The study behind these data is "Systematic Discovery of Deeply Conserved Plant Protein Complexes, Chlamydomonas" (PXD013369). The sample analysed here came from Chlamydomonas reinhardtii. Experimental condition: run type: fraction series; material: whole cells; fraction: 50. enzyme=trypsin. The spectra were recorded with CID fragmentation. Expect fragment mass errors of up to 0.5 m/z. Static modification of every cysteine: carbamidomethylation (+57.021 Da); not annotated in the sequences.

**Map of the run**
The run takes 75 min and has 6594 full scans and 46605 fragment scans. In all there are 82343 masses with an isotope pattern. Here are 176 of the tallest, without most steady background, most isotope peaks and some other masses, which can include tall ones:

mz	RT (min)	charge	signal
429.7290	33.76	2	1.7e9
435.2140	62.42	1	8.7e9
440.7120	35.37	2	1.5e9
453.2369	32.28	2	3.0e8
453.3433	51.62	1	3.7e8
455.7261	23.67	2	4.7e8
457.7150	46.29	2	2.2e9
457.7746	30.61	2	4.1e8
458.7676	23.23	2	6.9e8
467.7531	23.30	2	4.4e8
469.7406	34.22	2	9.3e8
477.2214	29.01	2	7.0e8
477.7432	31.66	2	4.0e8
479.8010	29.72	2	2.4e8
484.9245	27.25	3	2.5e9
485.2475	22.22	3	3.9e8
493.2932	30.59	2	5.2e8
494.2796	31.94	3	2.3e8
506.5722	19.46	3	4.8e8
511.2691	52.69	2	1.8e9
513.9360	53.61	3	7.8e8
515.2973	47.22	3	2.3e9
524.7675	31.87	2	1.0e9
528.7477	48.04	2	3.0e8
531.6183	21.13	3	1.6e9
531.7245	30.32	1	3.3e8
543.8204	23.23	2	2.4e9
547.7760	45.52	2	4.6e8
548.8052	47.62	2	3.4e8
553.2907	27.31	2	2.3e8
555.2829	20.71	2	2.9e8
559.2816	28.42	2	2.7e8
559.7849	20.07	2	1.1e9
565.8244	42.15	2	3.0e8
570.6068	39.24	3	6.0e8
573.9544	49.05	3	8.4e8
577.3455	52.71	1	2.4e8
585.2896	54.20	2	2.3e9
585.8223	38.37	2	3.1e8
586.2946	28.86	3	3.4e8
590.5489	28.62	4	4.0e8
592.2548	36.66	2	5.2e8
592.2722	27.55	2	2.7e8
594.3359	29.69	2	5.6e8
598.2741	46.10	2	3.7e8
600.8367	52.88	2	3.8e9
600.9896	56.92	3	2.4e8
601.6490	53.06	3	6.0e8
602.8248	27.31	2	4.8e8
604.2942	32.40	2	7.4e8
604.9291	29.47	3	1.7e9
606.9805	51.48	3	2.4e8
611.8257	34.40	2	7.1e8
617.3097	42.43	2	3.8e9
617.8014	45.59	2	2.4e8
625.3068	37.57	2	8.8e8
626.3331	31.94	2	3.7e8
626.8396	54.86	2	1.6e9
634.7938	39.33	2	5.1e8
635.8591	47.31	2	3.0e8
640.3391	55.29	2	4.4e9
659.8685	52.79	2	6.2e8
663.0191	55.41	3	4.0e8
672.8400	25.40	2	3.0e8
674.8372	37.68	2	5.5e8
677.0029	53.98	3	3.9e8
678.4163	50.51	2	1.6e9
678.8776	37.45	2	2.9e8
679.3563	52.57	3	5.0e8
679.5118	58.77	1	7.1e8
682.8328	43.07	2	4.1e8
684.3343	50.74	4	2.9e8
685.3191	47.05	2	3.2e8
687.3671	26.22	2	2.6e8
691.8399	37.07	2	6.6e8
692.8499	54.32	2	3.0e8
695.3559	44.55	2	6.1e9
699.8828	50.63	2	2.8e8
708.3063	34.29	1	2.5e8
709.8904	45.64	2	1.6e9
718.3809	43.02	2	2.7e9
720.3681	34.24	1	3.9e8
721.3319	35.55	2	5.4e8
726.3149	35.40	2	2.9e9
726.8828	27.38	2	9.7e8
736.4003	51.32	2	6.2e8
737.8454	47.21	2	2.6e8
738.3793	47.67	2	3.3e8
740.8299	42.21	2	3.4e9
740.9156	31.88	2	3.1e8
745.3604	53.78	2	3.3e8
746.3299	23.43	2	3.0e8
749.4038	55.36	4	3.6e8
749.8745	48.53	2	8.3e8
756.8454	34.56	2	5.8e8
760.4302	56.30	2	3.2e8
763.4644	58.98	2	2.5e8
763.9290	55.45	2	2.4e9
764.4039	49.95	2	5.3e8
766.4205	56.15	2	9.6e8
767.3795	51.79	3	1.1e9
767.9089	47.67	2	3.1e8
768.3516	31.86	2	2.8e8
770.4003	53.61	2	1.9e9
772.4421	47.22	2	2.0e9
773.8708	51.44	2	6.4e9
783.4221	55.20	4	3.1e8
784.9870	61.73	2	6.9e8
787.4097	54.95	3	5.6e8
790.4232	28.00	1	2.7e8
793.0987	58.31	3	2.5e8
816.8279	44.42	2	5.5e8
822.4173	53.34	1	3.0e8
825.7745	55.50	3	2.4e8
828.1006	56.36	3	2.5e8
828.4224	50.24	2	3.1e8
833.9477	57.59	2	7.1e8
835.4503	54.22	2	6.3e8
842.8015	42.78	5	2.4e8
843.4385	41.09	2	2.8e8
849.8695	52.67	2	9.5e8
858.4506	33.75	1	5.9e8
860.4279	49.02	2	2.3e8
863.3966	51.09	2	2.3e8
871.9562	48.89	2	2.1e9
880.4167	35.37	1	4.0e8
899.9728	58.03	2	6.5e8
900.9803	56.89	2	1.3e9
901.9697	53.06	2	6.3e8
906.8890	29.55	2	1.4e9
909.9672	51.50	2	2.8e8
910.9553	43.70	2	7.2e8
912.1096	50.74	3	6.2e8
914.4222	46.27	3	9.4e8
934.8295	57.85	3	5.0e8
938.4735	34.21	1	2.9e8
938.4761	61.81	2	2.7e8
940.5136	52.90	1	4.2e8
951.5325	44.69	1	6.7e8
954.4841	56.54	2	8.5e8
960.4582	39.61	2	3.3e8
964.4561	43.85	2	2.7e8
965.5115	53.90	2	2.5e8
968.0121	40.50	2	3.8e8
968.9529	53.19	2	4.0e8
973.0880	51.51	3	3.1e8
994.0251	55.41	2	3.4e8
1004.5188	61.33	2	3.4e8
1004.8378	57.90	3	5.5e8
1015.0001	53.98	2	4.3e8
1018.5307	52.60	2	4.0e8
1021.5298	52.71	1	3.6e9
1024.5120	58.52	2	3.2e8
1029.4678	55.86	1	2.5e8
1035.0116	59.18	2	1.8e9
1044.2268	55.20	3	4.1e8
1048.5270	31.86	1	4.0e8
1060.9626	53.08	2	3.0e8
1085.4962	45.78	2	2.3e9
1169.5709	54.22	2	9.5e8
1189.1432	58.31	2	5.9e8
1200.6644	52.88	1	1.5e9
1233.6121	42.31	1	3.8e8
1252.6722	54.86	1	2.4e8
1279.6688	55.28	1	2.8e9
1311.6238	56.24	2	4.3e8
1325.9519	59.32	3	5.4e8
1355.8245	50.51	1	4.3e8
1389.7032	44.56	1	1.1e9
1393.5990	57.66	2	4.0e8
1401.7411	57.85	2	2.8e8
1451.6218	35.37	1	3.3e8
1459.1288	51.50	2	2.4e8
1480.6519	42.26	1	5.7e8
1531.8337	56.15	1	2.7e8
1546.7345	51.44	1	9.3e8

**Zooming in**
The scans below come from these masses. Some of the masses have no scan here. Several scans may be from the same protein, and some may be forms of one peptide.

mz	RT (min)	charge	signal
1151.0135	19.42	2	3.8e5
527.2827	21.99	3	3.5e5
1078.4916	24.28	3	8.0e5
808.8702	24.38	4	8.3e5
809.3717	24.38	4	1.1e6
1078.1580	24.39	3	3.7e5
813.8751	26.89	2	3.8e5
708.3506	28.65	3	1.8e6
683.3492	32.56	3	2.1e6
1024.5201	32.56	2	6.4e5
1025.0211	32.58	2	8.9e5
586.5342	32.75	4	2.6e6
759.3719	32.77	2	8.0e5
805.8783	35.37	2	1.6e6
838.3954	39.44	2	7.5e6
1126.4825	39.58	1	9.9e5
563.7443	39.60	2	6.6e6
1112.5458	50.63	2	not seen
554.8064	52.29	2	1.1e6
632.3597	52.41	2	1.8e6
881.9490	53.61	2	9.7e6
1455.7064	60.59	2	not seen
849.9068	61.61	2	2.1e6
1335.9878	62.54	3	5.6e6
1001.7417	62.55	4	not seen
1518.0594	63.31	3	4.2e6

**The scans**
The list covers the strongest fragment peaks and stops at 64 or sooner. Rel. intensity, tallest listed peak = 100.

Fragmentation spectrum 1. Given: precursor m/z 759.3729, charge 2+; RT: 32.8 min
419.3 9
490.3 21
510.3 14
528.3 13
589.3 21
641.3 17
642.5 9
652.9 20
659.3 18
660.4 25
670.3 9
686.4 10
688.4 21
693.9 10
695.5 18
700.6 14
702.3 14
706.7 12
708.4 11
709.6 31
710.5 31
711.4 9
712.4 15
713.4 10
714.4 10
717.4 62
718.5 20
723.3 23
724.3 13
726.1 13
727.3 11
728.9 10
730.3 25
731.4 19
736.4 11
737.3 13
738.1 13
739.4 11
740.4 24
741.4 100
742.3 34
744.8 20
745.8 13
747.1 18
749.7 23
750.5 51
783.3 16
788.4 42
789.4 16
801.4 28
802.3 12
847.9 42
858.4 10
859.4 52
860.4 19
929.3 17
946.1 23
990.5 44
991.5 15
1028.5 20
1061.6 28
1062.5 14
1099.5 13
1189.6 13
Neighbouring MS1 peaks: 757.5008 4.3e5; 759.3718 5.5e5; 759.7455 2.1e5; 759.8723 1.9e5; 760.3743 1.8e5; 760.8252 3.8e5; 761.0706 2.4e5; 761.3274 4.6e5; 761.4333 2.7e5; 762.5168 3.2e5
Peptide call: AAGEGAAMAAGAVANASK
Est. probability: 0.99
Could also be: none close
From: Centrosomal protein of 104 kDa (CHLRE_10g431150v5, A0A2K3D9W0)
Peaks accounted for: y(8) = 717.4, y(10) = 859.4, prec-H2O++ = 750.5, y(11) = 990.5, y(9) = 788.4, y(12) = 1061.6, b(10) = 801.4, b(9) = 730.3, y(7) = 660.4, y(16)++ = 688.4, y(6) = 589.3, y(5) = 490.3, y(8) iso1 = 718.5, b(13) = 1028.5, y(10) iso1 = 860.4, b(8) = 659.3, b(8)-H2O = 641.3, b(12) = 929.3, y(9) iso1 = 789.4, b(10)-H2O = 783.3, b(9)-H2O = 712.4, y(11) iso1 = 991.5, b(7)-H2O = 510.3, y(12) iso1 = 1062.5, y(14) = 1189.6, b(7) = 528.3, b(14) = 1099.5, b(10) iso1 = 802.3, b(11) = 858.4, b(8)-H2O iso1 = 642.5, y(4) = 419.3

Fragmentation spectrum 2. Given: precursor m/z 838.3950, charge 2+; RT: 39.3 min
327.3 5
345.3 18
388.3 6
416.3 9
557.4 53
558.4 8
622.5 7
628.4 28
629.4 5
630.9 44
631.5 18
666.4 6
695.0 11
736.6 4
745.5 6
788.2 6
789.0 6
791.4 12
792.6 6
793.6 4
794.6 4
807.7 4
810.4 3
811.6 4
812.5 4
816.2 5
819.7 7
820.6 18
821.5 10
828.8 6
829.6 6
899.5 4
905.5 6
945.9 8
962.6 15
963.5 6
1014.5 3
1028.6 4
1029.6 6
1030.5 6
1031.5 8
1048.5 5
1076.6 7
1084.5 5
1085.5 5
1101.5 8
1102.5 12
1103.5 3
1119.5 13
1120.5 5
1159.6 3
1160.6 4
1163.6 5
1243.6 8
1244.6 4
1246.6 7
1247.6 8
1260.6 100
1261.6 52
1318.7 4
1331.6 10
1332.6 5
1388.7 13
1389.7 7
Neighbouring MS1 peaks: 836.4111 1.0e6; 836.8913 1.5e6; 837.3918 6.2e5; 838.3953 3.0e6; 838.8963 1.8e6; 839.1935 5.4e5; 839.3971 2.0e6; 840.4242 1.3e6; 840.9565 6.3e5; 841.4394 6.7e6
Peptide call: WTGAPSNGNYAPDLGR
Est. probability: 0.99
Could also be: none close
From: Flagellar associated protein (CHLRE_02g077750v5, A0A2K3E094)
Peaks accounted for: y(12) = 1260.6, y(5) = 557.4, y(12) iso1 = 1261.6, y(12)++ = 630.9, y(6) = 628.4, y(3) or b(3) = 345.3, y(9) = 962.6, b(11) = 1119.5, y(14) = 1388.7, y(7) = 791.4, b(11)-NH3 = 1102.5, y(14)++ = 695.0, b(13) or y(13) = 1331.6, b(4) = 416.3, y(5) iso1 = 558.4, y(12)-NH3 = 1243.6, b(10)-NH3 = 1031.5, b(11)-H2O = 1101.5, y(10) = 1076.6, y(14) iso1 = 1389.7, a(4) = 388.3, y(7) iso1 = 792.6, y(9) iso1 = 963.5, y(8) = 905.5, y(15)++ = 745.5, y(6) iso1 = 629.4, b(11) iso1 = 1120.5, b(10) = 1048.5, y(11) = 1163.6, y(12)-NH3 iso1 = 1244.6, b(11)-NH3 iso1 = 1103.5

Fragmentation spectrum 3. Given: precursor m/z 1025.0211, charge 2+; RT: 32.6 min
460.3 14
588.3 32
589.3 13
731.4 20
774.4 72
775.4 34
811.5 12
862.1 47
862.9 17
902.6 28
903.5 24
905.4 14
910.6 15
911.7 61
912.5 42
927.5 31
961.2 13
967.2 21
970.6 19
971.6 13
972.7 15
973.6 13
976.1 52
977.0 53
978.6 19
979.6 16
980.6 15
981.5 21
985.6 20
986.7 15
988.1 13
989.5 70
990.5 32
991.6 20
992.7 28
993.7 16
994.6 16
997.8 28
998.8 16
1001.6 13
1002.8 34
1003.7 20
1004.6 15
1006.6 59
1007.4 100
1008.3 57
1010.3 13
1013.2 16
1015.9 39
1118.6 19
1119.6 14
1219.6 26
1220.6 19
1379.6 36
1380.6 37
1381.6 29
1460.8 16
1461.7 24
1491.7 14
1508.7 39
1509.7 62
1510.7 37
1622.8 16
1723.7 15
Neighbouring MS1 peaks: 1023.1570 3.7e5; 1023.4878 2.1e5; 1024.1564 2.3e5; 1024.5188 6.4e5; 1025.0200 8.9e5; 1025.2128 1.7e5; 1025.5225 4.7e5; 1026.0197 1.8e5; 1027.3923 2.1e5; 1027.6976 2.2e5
Peptide call: LIVTIECTESKGEGATPSR as its M+1 isotope
Est. probability: 0.99
Could also be: none close
From: Uncharacterized protein (CHLRE_10g462950v5, A8I1D3)
Peaks accounted for: y(8) = 774.4, y(10) = 989.5, y(17)++ = 911.7, y(16)++ = 862.1, prec-H2O++ = 1015.9, y(14) = 1508.7, y(13) iso1 = 1380.6, y(13) = 1379.6, y(8) iso1 = 775.4, y(10) iso1 = 990.5, y(6) = 588.3, y(12) = 1219.6, y(12) iso1 = 1220.6, y(11) = 1118.6, b(13) = 1460.8, y(11) iso1 = 1119.6, y(14)-NH3 = 1491.7, y(4) = 460.3, y(6) iso1 = 589.3, b(7)-H2O or y(15)++ = 811.5

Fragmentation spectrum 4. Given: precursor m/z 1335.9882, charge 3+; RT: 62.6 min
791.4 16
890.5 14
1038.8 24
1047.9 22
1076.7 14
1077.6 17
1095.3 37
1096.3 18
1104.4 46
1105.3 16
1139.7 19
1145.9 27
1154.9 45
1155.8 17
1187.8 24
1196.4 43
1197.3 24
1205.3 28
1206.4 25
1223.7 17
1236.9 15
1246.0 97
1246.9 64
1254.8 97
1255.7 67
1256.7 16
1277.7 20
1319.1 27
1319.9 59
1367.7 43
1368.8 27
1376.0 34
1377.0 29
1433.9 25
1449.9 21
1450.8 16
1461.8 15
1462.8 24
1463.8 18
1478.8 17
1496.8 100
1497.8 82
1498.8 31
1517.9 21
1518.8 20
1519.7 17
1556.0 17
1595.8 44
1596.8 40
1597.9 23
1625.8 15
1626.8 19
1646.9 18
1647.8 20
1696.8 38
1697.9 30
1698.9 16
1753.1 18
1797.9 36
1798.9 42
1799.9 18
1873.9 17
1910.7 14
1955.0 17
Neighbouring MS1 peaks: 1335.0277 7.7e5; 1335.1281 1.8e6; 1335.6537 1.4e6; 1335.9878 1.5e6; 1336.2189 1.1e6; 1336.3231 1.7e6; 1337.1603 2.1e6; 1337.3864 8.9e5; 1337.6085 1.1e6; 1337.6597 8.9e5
Peptide call: LHAYDQHLNMILGEVEETLTTVEIDDETYEEIIK as its M+2 isotope
Est. probability: 0.80
Could also be: LHAYDQHLN[Deamidated]MILGEVEETLTTVEIDDETYEEIIK as its M+1 isotope (prob. 0.05)
From: Sm domain-containing protein (CHLRE_16g662300v5, A8J8R7)
Peaks accounted for (first sequence): y(12) = 1496.8, b(22)++ = 1254.8, y(12) iso1 = 1497.8, b(19)++ = 1104.4, b(20)++ = 1154.9, y(13) = 1595.8, y(11) = 1367.7, y(15) iso1 = 1798.9, y(13) iso1 = 1596.8, y(14) = 1696.8, b(19)-H2O++ = 1095.3, y(15) = 1797.9, b(24)++ = 1376.0, y(14) iso1 = 1697.9, b(21)++ = 1205.3, y(11) iso1 = 1368.8, b(23)++ = 1319.1, b(18)++ = 1047.9, b(12) = 1449.9, y(9) = 1139.7, a(13) or y(12)-H2O = 1478.8, b(10) = 1223.7, b(12) iso1 = 1450.8

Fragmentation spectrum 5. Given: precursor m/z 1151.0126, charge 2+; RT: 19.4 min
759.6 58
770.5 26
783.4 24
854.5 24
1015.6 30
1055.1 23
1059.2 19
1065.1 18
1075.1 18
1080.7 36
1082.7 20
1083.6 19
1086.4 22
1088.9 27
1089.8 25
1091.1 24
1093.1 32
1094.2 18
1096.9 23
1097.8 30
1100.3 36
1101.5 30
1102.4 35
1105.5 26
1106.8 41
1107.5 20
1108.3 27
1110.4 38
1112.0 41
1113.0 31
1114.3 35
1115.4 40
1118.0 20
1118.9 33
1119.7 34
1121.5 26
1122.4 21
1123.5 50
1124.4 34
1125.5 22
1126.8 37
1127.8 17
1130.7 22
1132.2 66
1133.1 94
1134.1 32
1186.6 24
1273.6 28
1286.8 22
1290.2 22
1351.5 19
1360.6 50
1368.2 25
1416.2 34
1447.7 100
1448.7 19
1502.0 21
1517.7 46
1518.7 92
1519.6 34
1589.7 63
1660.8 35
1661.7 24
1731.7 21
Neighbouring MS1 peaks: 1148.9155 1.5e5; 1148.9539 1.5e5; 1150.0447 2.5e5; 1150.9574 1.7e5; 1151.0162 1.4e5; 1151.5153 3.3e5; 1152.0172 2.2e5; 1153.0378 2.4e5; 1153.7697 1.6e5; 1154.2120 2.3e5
Peptide call: LAAENAAAAASSSGNSSSSGSSSSSR
Est. probability: 0.90
Could also be: none close
From: phytol kinase (CHLRE_16g671050v5, A0A2K3CUH6)
Peaks accounted for: y(16) = 1447.7, y(17) = 1518.7, y(18) = 1589.7, y(15) = 1360.6, y(19) = 1660.8, y(17) iso1 = 1519.6, y(11) = 1015.6, y(14) = 1273.6, b(10) = 854.5, y(13) = 1186.6, y(19) iso1 = 1661.7, b(9) = 783.4, y(20) = 1731.7, y(16) iso1 = 1448.7, y(24)++ = 1059.2

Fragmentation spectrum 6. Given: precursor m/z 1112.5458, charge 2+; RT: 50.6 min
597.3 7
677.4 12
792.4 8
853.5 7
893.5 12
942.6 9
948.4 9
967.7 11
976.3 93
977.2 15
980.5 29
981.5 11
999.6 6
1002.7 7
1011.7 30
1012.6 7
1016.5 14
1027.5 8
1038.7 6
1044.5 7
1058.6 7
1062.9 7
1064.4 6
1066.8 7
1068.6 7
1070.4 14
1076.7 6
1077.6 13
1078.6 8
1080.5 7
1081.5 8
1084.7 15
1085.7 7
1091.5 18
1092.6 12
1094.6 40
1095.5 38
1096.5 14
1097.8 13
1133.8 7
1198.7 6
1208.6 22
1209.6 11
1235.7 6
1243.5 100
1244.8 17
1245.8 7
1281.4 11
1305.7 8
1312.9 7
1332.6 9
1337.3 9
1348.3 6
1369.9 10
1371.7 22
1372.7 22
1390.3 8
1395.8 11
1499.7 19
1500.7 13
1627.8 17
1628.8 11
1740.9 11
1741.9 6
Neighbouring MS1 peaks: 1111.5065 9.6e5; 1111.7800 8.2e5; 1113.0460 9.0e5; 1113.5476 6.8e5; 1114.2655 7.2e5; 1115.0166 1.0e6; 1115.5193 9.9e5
Peptide call: MAAPILQQYVESTDGSSVEAK
Est. probability: 0.99
Could also be: none close
From: Uncharacterized protein (CHLRE_06g278221v5, A0A2K3DP79)
Peaks accounted for: y(18)++ = 976.3, y(19)++ = 1011.7, y(10) = 980.5, y(12) = 1208.6, y(13) = 1371.7, y(13) iso1 = 1372.7, y(14) = 1499.7, y(11)-H2O = 1091.5, y(15) = 1627.8, b(9) = 1016.5, y(14) iso1 = 1500.7, y(7) = 677.4, y(9) = 893.5, y(11)-H2O iso1 = 1092.6, y(16) = 1740.9, y(10) iso1 = 981.5, y(15) iso1 = 1628.8, y(12) iso1 = 1209.6, y(8) = 792.4, b(6) = 597.3, b(8) = 853.5, y(19)-H2O++ = 1002.7, y(16) iso1 = 1741.9, b(9)-NH3 = 999.6

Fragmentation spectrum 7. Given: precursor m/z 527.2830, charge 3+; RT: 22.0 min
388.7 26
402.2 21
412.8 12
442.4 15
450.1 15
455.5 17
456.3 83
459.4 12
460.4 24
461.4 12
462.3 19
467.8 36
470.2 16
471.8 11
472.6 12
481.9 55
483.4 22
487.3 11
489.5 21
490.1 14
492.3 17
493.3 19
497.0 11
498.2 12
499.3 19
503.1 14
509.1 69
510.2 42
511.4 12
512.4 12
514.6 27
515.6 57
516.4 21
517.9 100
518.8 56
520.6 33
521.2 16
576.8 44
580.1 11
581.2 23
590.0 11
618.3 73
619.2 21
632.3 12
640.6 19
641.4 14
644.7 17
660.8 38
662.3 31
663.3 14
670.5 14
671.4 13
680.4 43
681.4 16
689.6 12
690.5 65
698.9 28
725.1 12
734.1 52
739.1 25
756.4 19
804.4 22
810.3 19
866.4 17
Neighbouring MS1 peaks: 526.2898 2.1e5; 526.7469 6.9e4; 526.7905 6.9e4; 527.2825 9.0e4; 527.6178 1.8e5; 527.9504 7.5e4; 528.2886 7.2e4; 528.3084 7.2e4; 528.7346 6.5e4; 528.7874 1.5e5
Peptide call: LSVKPHNWSEGAVR
Est. probability: 0.99
Could also be: none close
From: Uncharacterized protein (CHLRE_01g022750v5, A0A2K3E663)
Peaks accounted for: y(6) = 618.3, y(12)++ = 690.5, b(8)++ = 481.9, y(13)++ = 734.1, y(10)++ = 576.8, b(6) = 662.3, b(7)++ = 388.7, y(7) = 804.4, y(6) iso1 = 619.2, y(4) = 402.2, b(6) iso1 = 663.3, b(10)++ = 590.0

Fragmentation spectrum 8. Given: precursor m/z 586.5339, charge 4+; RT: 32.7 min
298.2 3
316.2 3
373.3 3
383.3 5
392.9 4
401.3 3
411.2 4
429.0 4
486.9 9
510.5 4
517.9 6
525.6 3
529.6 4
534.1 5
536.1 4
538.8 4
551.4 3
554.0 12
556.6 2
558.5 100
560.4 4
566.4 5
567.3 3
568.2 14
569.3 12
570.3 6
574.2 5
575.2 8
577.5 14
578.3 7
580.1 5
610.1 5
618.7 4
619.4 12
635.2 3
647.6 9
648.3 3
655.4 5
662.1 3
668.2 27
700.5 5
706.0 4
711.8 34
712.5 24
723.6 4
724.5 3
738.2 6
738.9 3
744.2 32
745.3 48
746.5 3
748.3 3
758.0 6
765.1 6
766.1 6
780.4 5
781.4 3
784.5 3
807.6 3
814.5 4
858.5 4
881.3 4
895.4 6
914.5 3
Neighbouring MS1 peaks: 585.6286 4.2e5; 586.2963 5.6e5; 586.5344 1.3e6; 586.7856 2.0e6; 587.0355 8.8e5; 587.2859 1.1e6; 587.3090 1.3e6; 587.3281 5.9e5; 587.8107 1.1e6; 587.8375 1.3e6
Peptide call: GWNSWNYFRCNINETIIR
Est. probability: 0.45
Could also be: something else (prob. 0.55)
From: Alpha-galactosidase (CHLRE_01g026250v5, A0A2K3E6D1), if the peptide is right
Peaks accounted for: y(6) or b(6) = 745.3, y(8)++ = 486.9, y(7) = 858.5, y(3) = 401.3

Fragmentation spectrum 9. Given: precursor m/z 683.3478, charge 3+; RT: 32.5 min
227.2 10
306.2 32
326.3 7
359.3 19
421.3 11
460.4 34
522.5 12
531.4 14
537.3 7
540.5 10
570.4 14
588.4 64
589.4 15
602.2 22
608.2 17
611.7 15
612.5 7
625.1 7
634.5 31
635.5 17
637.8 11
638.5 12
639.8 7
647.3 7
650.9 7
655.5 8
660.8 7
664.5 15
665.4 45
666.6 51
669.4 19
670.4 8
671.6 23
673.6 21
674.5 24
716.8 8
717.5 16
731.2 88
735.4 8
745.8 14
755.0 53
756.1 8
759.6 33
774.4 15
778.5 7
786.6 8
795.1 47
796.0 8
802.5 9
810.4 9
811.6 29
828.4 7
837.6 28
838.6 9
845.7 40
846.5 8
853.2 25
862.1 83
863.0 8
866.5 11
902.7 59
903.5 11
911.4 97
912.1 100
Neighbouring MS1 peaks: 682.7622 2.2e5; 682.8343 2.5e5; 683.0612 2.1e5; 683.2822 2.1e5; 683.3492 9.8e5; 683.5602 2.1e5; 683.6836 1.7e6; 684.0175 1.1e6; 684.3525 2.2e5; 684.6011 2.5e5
Peptide call: LIVTIECTESKGEGATPSR
Est. probability: 0.99
Could also be: none close
From: Uncharacterized protein (CHLRE_10g462950v5, A8I1D3)
Peaks accounted for: y(17)++ = 911.4, b(13)++ = 731.2, y(16)++ = 862.1, y(6) = 588.4, y(9) = 902.7, y(14)++ = 755.0, b(12)++ = 666.6, b(15)++ = 795.1, b(16)++ = 845.7, y(4) = 460.4, b(14)++ = 759.6, b(7)-H2O or y(15)++ = 811.6, y(16)-H2O++ = 853.2, y(3) = 359.3, b(6) = 669.4, y(7) = 717.5, y(8) = 774.4, y(6) iso1 = 589.4, y(6)-H2O = 570.4, y(5) = 531.4, b(5)-H2O = 522.5, y(9) iso1 = 903.5, b(2) = 227.2, b(5) = 540.5, b(6) iso1 = 670.4, b(3) = 326.3

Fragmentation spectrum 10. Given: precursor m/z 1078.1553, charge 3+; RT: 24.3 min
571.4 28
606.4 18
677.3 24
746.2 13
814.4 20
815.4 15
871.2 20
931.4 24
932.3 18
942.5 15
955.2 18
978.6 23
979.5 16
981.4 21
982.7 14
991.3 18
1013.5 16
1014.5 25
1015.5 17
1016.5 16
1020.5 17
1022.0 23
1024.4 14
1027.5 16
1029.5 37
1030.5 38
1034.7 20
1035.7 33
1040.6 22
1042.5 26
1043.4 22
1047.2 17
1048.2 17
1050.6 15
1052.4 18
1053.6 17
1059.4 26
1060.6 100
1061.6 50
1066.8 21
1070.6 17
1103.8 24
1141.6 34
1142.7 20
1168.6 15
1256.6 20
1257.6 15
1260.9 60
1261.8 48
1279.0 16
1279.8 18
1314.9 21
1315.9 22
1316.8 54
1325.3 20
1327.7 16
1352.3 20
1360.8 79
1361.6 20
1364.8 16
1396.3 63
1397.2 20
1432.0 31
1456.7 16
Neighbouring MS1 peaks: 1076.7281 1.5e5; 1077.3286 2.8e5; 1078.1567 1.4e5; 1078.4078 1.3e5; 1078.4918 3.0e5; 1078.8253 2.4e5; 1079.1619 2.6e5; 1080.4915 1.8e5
Peptide call: GGGEAAAAQGQEHAQEGEVQADAGAQHATAGTTR
Est. probability: 0.90
Could also be: none close
From: Uncharacterized protein (CHLRE_01g022750v5, A0A2K3E663)
Peaks accounted for: y(25)++ = 1260.9, y(12) = 1141.6, y(12)++ = 571.4, y(33)+++ = 1059.4, y(22)++ = 1103.8, y(7) = 677.3, y(8) = 814.4, y(13) = 1256.6, y(12) iso1 = 1142.7, y(18)++ = 871.2, y(6) = 606.4, y(11) = 1070.6, y(10) = 1013.5, b(12) = 1027.5, b(27)++ = 1279.0, y(14) = 1327.7, b(29)++ = 1364.8, y(9) = 942.5, y(13) iso1 = 1257.6

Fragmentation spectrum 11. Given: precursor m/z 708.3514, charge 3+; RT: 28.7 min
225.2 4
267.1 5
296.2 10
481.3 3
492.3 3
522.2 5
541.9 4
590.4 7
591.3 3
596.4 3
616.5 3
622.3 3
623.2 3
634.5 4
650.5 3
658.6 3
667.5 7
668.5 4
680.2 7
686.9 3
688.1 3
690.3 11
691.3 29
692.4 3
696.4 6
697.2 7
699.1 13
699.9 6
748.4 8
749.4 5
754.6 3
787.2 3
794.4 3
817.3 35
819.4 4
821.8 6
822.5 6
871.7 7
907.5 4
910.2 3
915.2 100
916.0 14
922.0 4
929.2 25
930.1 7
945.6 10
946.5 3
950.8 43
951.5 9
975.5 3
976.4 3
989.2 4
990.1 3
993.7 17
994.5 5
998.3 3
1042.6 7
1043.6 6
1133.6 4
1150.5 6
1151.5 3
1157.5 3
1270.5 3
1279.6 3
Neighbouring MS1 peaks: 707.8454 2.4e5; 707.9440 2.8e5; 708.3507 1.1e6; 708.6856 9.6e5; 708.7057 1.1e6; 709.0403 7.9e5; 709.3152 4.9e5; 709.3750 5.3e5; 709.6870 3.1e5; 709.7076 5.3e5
Peptide call: HEDVAQAEAEAAERPTIASK
Est. probability: 0.99
Could also be: none close
From: Uncharacterized protein (CHLRE_01g022750v5, A0A2K3E663)
Peaks accounted for: y(18)++ = 929.2, y(19)++ = 993.7, b(18)++ = 945.6, y(17)++ = 871.7, b(6) = 680.2, b(2) = 267.1, b(19)++ = 989.2, b(17)++ = 910.2, y(13)++ = 686.9, y(12)++ = 622.3, y(6) = 616.5, b(4) = 481.3

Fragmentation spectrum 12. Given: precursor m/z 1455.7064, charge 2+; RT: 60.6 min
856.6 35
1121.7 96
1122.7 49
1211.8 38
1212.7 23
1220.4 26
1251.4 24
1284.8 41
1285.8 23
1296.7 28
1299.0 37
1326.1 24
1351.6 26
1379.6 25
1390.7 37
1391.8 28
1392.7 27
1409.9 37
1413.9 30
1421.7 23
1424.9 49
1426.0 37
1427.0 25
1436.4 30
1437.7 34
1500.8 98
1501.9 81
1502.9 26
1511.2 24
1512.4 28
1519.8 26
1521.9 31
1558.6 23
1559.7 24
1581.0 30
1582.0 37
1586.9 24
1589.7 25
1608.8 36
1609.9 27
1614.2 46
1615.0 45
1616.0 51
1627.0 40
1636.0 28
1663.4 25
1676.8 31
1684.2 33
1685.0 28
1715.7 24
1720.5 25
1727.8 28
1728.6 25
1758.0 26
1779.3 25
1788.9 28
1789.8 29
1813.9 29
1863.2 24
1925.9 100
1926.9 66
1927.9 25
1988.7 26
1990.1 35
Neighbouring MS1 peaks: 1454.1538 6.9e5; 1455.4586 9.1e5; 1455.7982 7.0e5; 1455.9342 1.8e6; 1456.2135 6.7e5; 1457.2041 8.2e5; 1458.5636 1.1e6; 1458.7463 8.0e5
Peptide call: IEAPWVDEELNISEYPLSAAYCLAR as its M+1 isotope
Est. probability: 0.90
Could also be: none close
From: Uncharacterized protein (CHLRE_01g009950v5, A8JCZ5)
Peaks accounted for: y(13) = 1500.8, y(10) = 1121.7, y(13) iso1 = 1501.9, y(10) iso1 = 1122.7, y(11) = 1284.8, b(12) = 1409.9, y(22)++ = 1299.0, b(14)-NH3 = 1608.8, y(12) = 1413.9, b(15) iso1 = 1789.8, b(15) = 1788.9, b(11) = 1296.7, b(14)-NH3 iso1 = 1609.9, y(11) iso1 = 1285.8

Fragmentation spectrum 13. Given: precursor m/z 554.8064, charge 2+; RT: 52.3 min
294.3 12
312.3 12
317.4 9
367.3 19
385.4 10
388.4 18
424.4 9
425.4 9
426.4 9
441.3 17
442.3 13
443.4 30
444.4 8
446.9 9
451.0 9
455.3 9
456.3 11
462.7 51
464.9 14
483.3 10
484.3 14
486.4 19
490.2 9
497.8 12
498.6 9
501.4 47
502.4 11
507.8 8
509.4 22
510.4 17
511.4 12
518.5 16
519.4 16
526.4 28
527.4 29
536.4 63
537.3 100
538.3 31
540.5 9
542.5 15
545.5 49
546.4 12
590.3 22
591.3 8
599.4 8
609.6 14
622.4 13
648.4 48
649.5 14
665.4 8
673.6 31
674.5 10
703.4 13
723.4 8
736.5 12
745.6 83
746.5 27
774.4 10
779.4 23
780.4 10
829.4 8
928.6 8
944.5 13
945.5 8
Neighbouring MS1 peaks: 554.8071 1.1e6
Peptide call: ESIMFLAGIK
Est. probability: 0.99
Could also be: none close
From: Centrosomal protein of 104 kDa (CHLRE_10g431150v5, A0A2K3D9W0)
Peaks accounted for: prec-H2O++ = 545.5, y(6) = 648.4, y(5) = 501.4, b(4)-H2O = 443.4, y(7) = 779.4, b(5)-H2O = 590.3, y(4) = 388.4, y(6) iso1 = 649.5, b(6)-H2O = 703.4, b(9)-H2O = 944.5, b(3)-H2O = 312.3, y(5) iso1 = 502.4, b(7)-H2O = 774.4, y(7) iso1 = 780.4, y(3) = 317.4, y(8)++ = 446.9, b(4)-H2O iso1 = 444.4, b(9)-H2O iso1 = 945.5, b(5)-H2O iso1 = 591.3

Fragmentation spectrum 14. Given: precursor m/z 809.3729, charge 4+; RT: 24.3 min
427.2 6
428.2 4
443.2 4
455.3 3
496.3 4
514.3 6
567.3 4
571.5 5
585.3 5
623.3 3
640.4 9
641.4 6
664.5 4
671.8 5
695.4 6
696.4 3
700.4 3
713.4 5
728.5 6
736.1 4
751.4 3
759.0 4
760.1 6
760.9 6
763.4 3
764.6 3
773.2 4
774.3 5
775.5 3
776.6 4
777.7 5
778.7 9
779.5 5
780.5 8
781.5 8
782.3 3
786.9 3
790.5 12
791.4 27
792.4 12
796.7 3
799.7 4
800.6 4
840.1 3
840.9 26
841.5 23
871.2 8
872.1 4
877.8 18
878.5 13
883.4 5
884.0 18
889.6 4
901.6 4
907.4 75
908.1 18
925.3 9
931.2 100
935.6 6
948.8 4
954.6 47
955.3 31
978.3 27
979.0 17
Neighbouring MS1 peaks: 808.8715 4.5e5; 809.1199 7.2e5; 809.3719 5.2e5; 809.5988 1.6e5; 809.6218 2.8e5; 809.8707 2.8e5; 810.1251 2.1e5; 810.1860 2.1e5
Peptide call: GGGEAAAAQGQEHAQEGEVQADAGAQHATAGTTR as its M+2 isotope
Est. probability: 0.90
Could also be: none close
From: Uncharacterized protein (CHLRE_01g022750v5, A0A2K3E663)
Peaks accounted for: y(28)+++ = 931.2, y(27)+++ = 907.4, y(29)+++ = 954.6, y(30)+++ = 978.3, y(25)+++ = 840.9, b(7) = 514.3, b(9) = 713.4, b(8) = 585.3, b(6) = 443.2

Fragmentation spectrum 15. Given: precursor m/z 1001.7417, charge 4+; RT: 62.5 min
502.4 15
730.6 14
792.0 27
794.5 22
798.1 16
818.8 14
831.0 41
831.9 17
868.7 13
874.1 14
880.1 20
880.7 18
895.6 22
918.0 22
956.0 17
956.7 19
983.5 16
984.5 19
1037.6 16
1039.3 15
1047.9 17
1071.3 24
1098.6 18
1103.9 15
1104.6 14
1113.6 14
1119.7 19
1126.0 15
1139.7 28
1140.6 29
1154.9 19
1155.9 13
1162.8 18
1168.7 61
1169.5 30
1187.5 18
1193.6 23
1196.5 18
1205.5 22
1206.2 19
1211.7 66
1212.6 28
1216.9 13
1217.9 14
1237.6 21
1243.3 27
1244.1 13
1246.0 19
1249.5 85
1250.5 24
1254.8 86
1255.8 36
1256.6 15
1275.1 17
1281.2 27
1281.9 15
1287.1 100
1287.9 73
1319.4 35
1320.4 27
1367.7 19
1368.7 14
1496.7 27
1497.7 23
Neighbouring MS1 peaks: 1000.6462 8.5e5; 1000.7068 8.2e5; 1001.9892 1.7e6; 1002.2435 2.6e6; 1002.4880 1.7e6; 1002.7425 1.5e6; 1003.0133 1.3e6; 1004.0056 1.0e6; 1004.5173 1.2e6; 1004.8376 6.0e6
Peptide call: LHAYDQHLNMILGEVEETLTTVEIDDETYEEIIK
Est. probability: 0.90
Could also be: none close
From: Sm domain-containing protein (CHLRE_16g662300v5, A8J8R7)
Peaks accounted for: b(33)+++ = 1287.1, b(22)++ or y(10) = 1254.8, b(31)+++ = 1211.7, b(30)+++ = 1168.7, b(23)++ = 1319.4, y(9) = 1139.7, y(12) = 1496.7, y(18)++ or b(28)+++ = 1071.3, y(12) iso1 = 1497.7, y(7) = 895.6, y(6) = 794.5, y(10)-NH3 = 1237.6, b(23)+++ = 880.1, y(11) = 1367.7, b(20)++ = 1154.9, b(18)++ = 1047.9, y(4) = 502.4, b(14)++ = 818.8, y(11) iso1 = 1368.7

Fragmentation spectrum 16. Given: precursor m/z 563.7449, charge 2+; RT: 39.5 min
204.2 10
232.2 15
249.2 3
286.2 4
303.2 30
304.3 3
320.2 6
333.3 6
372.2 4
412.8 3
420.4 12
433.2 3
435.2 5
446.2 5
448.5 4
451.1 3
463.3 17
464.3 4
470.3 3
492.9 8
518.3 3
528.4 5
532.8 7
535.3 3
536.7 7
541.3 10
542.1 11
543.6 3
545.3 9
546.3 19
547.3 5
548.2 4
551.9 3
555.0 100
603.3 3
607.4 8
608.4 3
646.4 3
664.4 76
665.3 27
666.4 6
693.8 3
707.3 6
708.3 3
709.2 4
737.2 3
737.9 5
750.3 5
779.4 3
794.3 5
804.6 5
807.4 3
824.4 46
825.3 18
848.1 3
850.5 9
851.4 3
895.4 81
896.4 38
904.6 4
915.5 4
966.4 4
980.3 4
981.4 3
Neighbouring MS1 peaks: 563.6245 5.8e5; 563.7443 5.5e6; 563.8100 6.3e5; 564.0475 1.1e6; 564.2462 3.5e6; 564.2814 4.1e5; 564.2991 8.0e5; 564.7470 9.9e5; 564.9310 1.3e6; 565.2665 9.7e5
Peptide call: CAACPFSWK
Est. probability: 0.99
Could also be: none close
From: Flagellar associated protein (CHLRE_02g077750v5, A0A2K3E094)
Peaks accounted for: prec-H2O++ = 555.0, y(7) = 895.4, y(5) = 664.4, y(6) = 824.4, y(7) iso1 = 896.4, b(3) = 303.2, y(5) iso1 = 665.3, y(6) iso1 = 825.3, b(4) = 463.3, b(2) = 232.2, y(3) = 420.4, a(2) = 204.2, y(2) = 333.3, b(6) = 707.3, b(7) = 794.3, b(4) iso1 = 464.3, y(5)-H2O = 646.4, y(6)++ = 412.8, b(6) iso1 = 708.3

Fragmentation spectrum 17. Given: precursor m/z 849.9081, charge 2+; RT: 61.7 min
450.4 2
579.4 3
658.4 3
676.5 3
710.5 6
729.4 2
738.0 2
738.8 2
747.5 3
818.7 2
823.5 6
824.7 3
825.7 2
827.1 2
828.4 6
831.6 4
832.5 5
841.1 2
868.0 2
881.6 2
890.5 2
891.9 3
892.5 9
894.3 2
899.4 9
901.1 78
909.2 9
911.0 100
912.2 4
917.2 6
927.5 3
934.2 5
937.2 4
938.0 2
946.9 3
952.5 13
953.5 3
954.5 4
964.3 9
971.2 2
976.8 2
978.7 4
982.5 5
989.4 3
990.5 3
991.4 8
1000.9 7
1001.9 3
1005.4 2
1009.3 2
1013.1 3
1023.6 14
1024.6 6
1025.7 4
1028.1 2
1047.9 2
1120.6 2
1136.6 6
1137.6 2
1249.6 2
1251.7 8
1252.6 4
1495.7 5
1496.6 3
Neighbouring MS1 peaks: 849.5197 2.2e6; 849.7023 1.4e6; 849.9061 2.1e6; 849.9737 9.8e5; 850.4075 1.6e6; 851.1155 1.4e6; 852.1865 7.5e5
Peptide call: AGDGFDLAELMEFVGK
Est. probability: 0.99
Could also be: none close
From: Centrosomal protein of 104 kDa (CHLRE_10g431150v5, A0A2K3D9W0)
Peaks accounted for: y(9) = 1023.6, y(8) = 952.5, y(11) = 1251.7, y(6) = 710.5, y(7) = 823.5, y(9) iso1 = 1024.6, y(10) = 1136.6, b(14) = 1495.7, y(11) iso1 = 1252.6, b(10) = 989.4, y(8) iso1 = 953.5, b(8) = 747.5, y(7) iso1 = 824.7, y(5) = 579.4, b(7) = 676.5, b(7)-H2O = 658.4, b(14) iso1 = 1496.6, b(11) = 1120.6, y(4) = 450.4, prec-H2O++ = 841.1, y(10) iso1 = 1137.6, b(8)-H2O = 729.4, b(12) = 1249.6

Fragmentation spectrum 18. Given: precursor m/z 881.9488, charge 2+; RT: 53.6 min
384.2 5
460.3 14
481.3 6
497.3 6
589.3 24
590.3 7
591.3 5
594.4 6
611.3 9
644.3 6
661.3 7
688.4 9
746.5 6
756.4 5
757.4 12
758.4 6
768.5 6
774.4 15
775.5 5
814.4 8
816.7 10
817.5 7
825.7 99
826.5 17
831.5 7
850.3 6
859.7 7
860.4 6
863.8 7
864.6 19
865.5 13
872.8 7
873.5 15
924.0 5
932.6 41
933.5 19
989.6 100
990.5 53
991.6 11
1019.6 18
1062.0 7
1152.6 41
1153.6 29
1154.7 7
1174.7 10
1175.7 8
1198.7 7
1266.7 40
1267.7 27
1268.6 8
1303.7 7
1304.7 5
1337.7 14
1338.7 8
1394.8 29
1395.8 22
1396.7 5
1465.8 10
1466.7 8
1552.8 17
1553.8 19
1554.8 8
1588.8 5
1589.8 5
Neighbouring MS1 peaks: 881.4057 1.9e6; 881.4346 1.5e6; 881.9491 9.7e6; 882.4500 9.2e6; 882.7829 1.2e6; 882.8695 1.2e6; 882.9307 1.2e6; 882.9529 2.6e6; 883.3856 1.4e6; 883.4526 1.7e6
Peptide call: IPSAGANYGPFVEWVR
Est. probability: 0.99
Could also be: none close
From: Flagellar associated protein (CHLRE_02g077750v5, A0A2K3E094)
Peaks accounted for: y(8) = 989.6, y(15)++ = 825.7, y(8) iso1 = 990.5, y(7) = 932.6, y(9) = 1152.6, y(10) = 1266.7, y(9) iso1 = 1153.6, y(12) = 1394.8, y(10) iso1 = 1267.7, y(4) = 589.3, y(12) iso1 = 1395.8, y(7) iso1 = 933.5, y(14) iso1 = 1553.8, y(14) = 1552.8, b(8) = 774.4, y(3) = 460.3, y(11) = 1337.7, b(8)-NH3 = 757.4, b(12) = 1174.7, y(15)-H2O++ = 816.7, y(13) = 1465.8, b(7) = 611.3, y(5) = 688.4, y(13) iso1 = 1466.7, b(12) iso1 = 1175.7, y(11) iso1 = 1338.7, b(9)-NH3 = 814.4, b(9) = 831.5, y(4) iso1 = 590.3, b(13) = 1303.7, a(8) = 746.5, b(8)-NH3 iso1 = 758.4, b(7)-NH3 = 594.4, b(6) = 497.3, b(13) iso1 = 1304.7, b(8) iso1 = 775.5, b(8)-H2O = 756.4, b(15) iso1 = 1589.8, b(15) = 1588.8

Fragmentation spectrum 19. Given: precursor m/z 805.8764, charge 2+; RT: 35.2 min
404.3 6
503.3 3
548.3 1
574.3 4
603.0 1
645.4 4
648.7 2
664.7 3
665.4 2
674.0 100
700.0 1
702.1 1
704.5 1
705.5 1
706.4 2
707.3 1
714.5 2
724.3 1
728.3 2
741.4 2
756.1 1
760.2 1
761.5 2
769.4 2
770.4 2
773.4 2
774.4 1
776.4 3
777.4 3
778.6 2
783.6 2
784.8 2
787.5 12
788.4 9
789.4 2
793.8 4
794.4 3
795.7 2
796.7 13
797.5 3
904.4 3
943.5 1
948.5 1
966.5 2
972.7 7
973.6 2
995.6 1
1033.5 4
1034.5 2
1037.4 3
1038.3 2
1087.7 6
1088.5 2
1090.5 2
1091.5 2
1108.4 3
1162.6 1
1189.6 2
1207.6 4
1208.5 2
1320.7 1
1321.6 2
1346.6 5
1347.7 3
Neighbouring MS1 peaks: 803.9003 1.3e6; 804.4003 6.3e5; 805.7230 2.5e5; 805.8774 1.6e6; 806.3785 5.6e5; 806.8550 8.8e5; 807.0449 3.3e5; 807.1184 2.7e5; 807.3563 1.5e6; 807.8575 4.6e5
Peptide call: YTPSEEQMAAVSAAR
Est. probability: 0.99
Could also be: none close
From: Centrosomal protein of 104 kDa (CHLRE_10g431150v5, A0A2K3D9W0)
Peaks accounted for: y(13)++ = 674.0, prec-H2O++ = 796.7, y(4) = 404.3, y(13) = 1346.6, b(11) = 1207.6, y(6) = 574.3, y(7) = 645.4, y(10) = 1033.5, y(8) = 776.4, y(9) = 904.4, b(9) = 1037.4, y(5) = 503.3, b(10) = 1108.4, b(11) iso1 = 1208.5, b(8) = 966.5, y(10) iso1 = 1034.5, b(9) iso1 = 1038.3

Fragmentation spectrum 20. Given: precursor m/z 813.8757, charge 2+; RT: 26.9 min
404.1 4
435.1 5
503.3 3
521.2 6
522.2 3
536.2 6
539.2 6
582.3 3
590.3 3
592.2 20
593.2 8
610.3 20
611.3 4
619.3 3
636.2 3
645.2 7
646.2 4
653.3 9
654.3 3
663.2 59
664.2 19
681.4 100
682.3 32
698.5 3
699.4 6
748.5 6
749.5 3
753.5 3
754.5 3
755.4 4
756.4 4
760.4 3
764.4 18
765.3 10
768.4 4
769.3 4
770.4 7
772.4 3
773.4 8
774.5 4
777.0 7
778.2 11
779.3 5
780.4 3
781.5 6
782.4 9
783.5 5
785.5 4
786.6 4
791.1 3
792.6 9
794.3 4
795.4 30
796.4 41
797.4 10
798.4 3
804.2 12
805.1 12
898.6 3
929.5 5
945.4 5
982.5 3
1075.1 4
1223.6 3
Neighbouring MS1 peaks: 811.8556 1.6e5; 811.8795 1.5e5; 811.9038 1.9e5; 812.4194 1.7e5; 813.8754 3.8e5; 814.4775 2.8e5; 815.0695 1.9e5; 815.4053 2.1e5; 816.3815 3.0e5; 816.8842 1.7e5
Compared with scan 19, the neutral mass is about 16.00 Da heavier. Shared peaks include that scan's y(4), y(5) and y(7). Moved by the same mass: that scan's b(8) to 982.5, b(11) to 1223.6, y(8) to 792.6.
Peptide call: YTPSEEQM[Oxidation]AAVSAAR
Est. probability: 0.90
Could also be: none close
From: Centrosomal protein of 104 kDa (CHLRE_10g431150v5, A0A2K3D9W0)
Peaks accounted for: y(8) = 792.6, y(7) = 645.2, y(4) = 404.1, b(8) = 982.5, b(11) = 1223.6, y(5) = 503.3

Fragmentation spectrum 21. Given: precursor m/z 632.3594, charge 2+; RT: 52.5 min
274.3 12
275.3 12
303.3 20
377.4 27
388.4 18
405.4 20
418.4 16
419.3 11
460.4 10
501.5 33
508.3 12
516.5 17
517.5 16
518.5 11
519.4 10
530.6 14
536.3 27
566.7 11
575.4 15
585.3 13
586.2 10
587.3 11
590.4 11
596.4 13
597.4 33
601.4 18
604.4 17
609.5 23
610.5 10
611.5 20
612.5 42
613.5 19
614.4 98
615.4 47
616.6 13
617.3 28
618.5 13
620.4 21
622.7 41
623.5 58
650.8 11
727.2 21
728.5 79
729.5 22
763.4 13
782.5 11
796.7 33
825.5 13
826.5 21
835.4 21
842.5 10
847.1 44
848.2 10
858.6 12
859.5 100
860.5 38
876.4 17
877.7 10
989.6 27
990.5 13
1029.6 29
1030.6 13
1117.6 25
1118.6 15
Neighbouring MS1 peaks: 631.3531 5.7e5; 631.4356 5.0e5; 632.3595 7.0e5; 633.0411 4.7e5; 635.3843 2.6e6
Peptide call: FSGLMVQLLQK
Est. probability: 0.99
Could also be: none close
From: Uncharacterized protein (CHLRE_01g009950v5, A8JCZ5)
Peaks accounted for: y(7) = 859.5, y(6) = 728.5, prec-H2O++ = 623.5, y(7) iso1 = 860.5, y(4) = 501.5, y(9) = 1029.6, b(6)-H2O = 617.3, b(9) = 989.6, b(5) = 536.3, b(10) = 1117.6, y(6) iso1 = 729.5, b(4) = 405.4, y(3) = 388.4, b(8) = 876.4, b(10) iso1 = 1118.6, y(9) iso1 = 1030.6, b(9) iso1 = 990.5, b(7) = 763.4, b(6)-H2O iso1 = 618.5, b(8)-H2O = 858.6, y(7)-NH3 = 842.5

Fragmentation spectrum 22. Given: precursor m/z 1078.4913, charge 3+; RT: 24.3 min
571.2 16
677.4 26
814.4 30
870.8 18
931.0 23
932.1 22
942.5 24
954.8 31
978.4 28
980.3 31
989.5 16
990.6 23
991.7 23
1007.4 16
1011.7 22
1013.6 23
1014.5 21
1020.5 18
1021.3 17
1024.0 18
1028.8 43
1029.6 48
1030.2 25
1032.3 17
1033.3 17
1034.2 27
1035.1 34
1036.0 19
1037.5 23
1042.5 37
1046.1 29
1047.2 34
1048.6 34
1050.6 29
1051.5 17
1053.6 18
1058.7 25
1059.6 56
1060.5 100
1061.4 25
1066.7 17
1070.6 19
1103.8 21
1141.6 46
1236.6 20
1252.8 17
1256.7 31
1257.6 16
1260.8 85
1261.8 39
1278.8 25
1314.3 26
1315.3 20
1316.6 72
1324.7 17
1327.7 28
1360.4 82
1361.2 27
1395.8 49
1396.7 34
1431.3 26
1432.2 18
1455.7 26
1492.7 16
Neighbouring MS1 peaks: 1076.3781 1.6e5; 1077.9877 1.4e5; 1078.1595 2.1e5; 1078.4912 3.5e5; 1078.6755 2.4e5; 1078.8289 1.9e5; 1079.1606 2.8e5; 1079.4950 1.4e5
Peptide call: GGGEAAAAQGQEHAQEGEVQADAGAQHATAGTTR as its M+1 isotope
Est. probability: 0.90
Could also be: none close
From: Uncharacterized protein (CHLRE_01g022750v5, A0A2K3E663)
Peaks accounted for: y(25)++ = 1260.8, y(27)++ = 1360.4, y(33)+++ = 1059.6, y(28)++ = 1395.8, y(12) = 1141.6, y(21)++ = 1035.1, y(13) = 1256.7, y(29)+++ = 954.8, y(8) = 814.4, y(14) = 1327.7, y(30)+++ = 978.4, y(7) = 677.4, b(28)++ = 1314.3, y(15) = 1455.7, y(29)++ = 1431.3, b(27)++ = 1278.8, y(9) = 942.5, y(28)+++ = 931.0, y(10) = 1013.6, b(22)-H2O++ = 1037.5, y(22)++ = 1103.8, y(11) = 1070.6, b(33)+++ = 1020.5, y(26)++ = 1324.7, y(13) iso1 = 1257.6, b(16) = 1492.7

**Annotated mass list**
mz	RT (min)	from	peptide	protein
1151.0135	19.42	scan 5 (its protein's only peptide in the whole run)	LAAENAAAAASSSGNSSSSGSSSSSR	phytol kinase (A0A2K3CUH6) (rests on one peptide)
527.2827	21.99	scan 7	LSVKPHNWSEGAVR	Uncharacterized protein (A0A2K3E663)
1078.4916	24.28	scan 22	GGGEAAAAQGQEHAQEGEVQADAGAQHATAGTTR as its M+1 isotope	Uncharacterized protein (A0A2K3E663)
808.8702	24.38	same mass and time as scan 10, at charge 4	GGGEAAAAQGQEHAQEGEVQADAGAQHATAGTTR	Uncharacterized protein (A0A2K3E663)
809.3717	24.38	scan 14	GGGEAAAAQGQEHAQEGEVQADAGAQHATAGTTR as its M+2 isotope	Uncharacterized protein (A0A2K3E663)
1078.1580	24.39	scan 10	GGGEAAAAQGQEHAQEGEVQADAGAQHATAGTTR	Uncharacterized protein (A0A2K3E663)
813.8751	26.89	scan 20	YTPSEEQM[Oxidation]AAVSAAR	Centrosomal protein of 104 kDa (A0A2K3D9W0)
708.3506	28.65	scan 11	HEDVAQAEAEAAERPTIASK	Uncharacterized protein (A0A2K3E663)
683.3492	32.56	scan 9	LIVTIECTESKGEGATPSR	Uncharacterized protein (A8I1D3)
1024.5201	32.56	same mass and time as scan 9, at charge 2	LIVTIECTESKGEGATPSR	Uncharacterized protein (A8I1D3)
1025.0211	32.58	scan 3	LIVTIECTESKGEGATPSR as its M+1 isotope	Uncharacterized protein (A8I1D3)
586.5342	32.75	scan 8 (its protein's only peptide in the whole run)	GWNSWNYFRCNINETIIR (only a guess)	Alpha-galactosidase (A0A2K3E6D1), if the peptide is right (rests on one peptide)
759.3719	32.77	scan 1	AAGEGAAMAAGAVANASK	Centrosomal protein of 104 kDa (A0A2K3D9W0)
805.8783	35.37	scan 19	YTPSEEQMAAVSAAR	Centrosomal protein of 104 kDa (A0A2K3D9W0)
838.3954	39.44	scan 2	WTGAPSNGNYAPDLGR	Flagellar associated protein (A0A2K3E094)
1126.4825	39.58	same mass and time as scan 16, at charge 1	CAACPFSWK	Flagellar associated protein (A0A2K3E094)
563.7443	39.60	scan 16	CAACPFSWK	Flagellar associated protein (A0A2K3E094)
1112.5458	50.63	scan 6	MAAPILQQYVESTDGSSVEAK	Uncharacterized protein (A0A2K3DP79)
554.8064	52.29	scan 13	ESIMFLAGIK	Centrosomal protein of 104 kDa (A0A2K3D9W0)
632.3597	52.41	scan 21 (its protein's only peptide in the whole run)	FSGLMVQLLQK	Uncharacterized protein (A8JCZ5) (rests on one peptide)
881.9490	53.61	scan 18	IPSAGANYGPFVEWVR	Flagellar associated protein (A0A2K3E094)
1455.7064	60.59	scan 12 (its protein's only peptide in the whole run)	IEAPWVDEELNISEYPLSAAYCLAR as its M+1 isotope	Uncharacterized protein (A8JCZ5) (rests on one peptide)
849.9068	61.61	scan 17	AGDGFDLAELMEFVGK	Centrosomal protein of 104 kDa (A0A2K3D9W0)
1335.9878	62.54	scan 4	LHAYDQHLNMILGEVEETLTTVEIDDETYEEIIK as its M+2 isotope (uncertain)	Sm domain-containing protein (A8J8R7)
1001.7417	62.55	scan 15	LHAYDQHLNMILGEVEETLTTVEIDDETYEEIIK	Sm domain-containing protein (A8J8R7)
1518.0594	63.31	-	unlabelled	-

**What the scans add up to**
- Scans 1, 13, 17, 19 and 20: 4 peptides of Centrosomal protein of 104 kDa (CHLRE_10g431150v5, A0A2K3D9W0). These scans cover residues 275-292, 405-419, 570-579 and 622-637 of its 862 residues.
- Scans 2, 16 and 18: 3 peptides of Flagellar associated protein (CHLRE_02g077750v5, A0A2K3E094). These scans cover residues 614-622, 661-676 and 735-750 of its 773 residues.
- Scans 7, 10, 11, 14 and 22: 3 peptides of Uncharacterized protein (CHLRE_01g022750v5, A0A2K3E663). These scans cover residues 570-583 and 2440-2493 of its 2577 residues.
- Scans 12 and 21: 2 peptides of Uncharacterized protein (CHLRE_01g009950v5, A8JCZ5). These scans cover residues 116-126 and 194-218 of its 230 residues.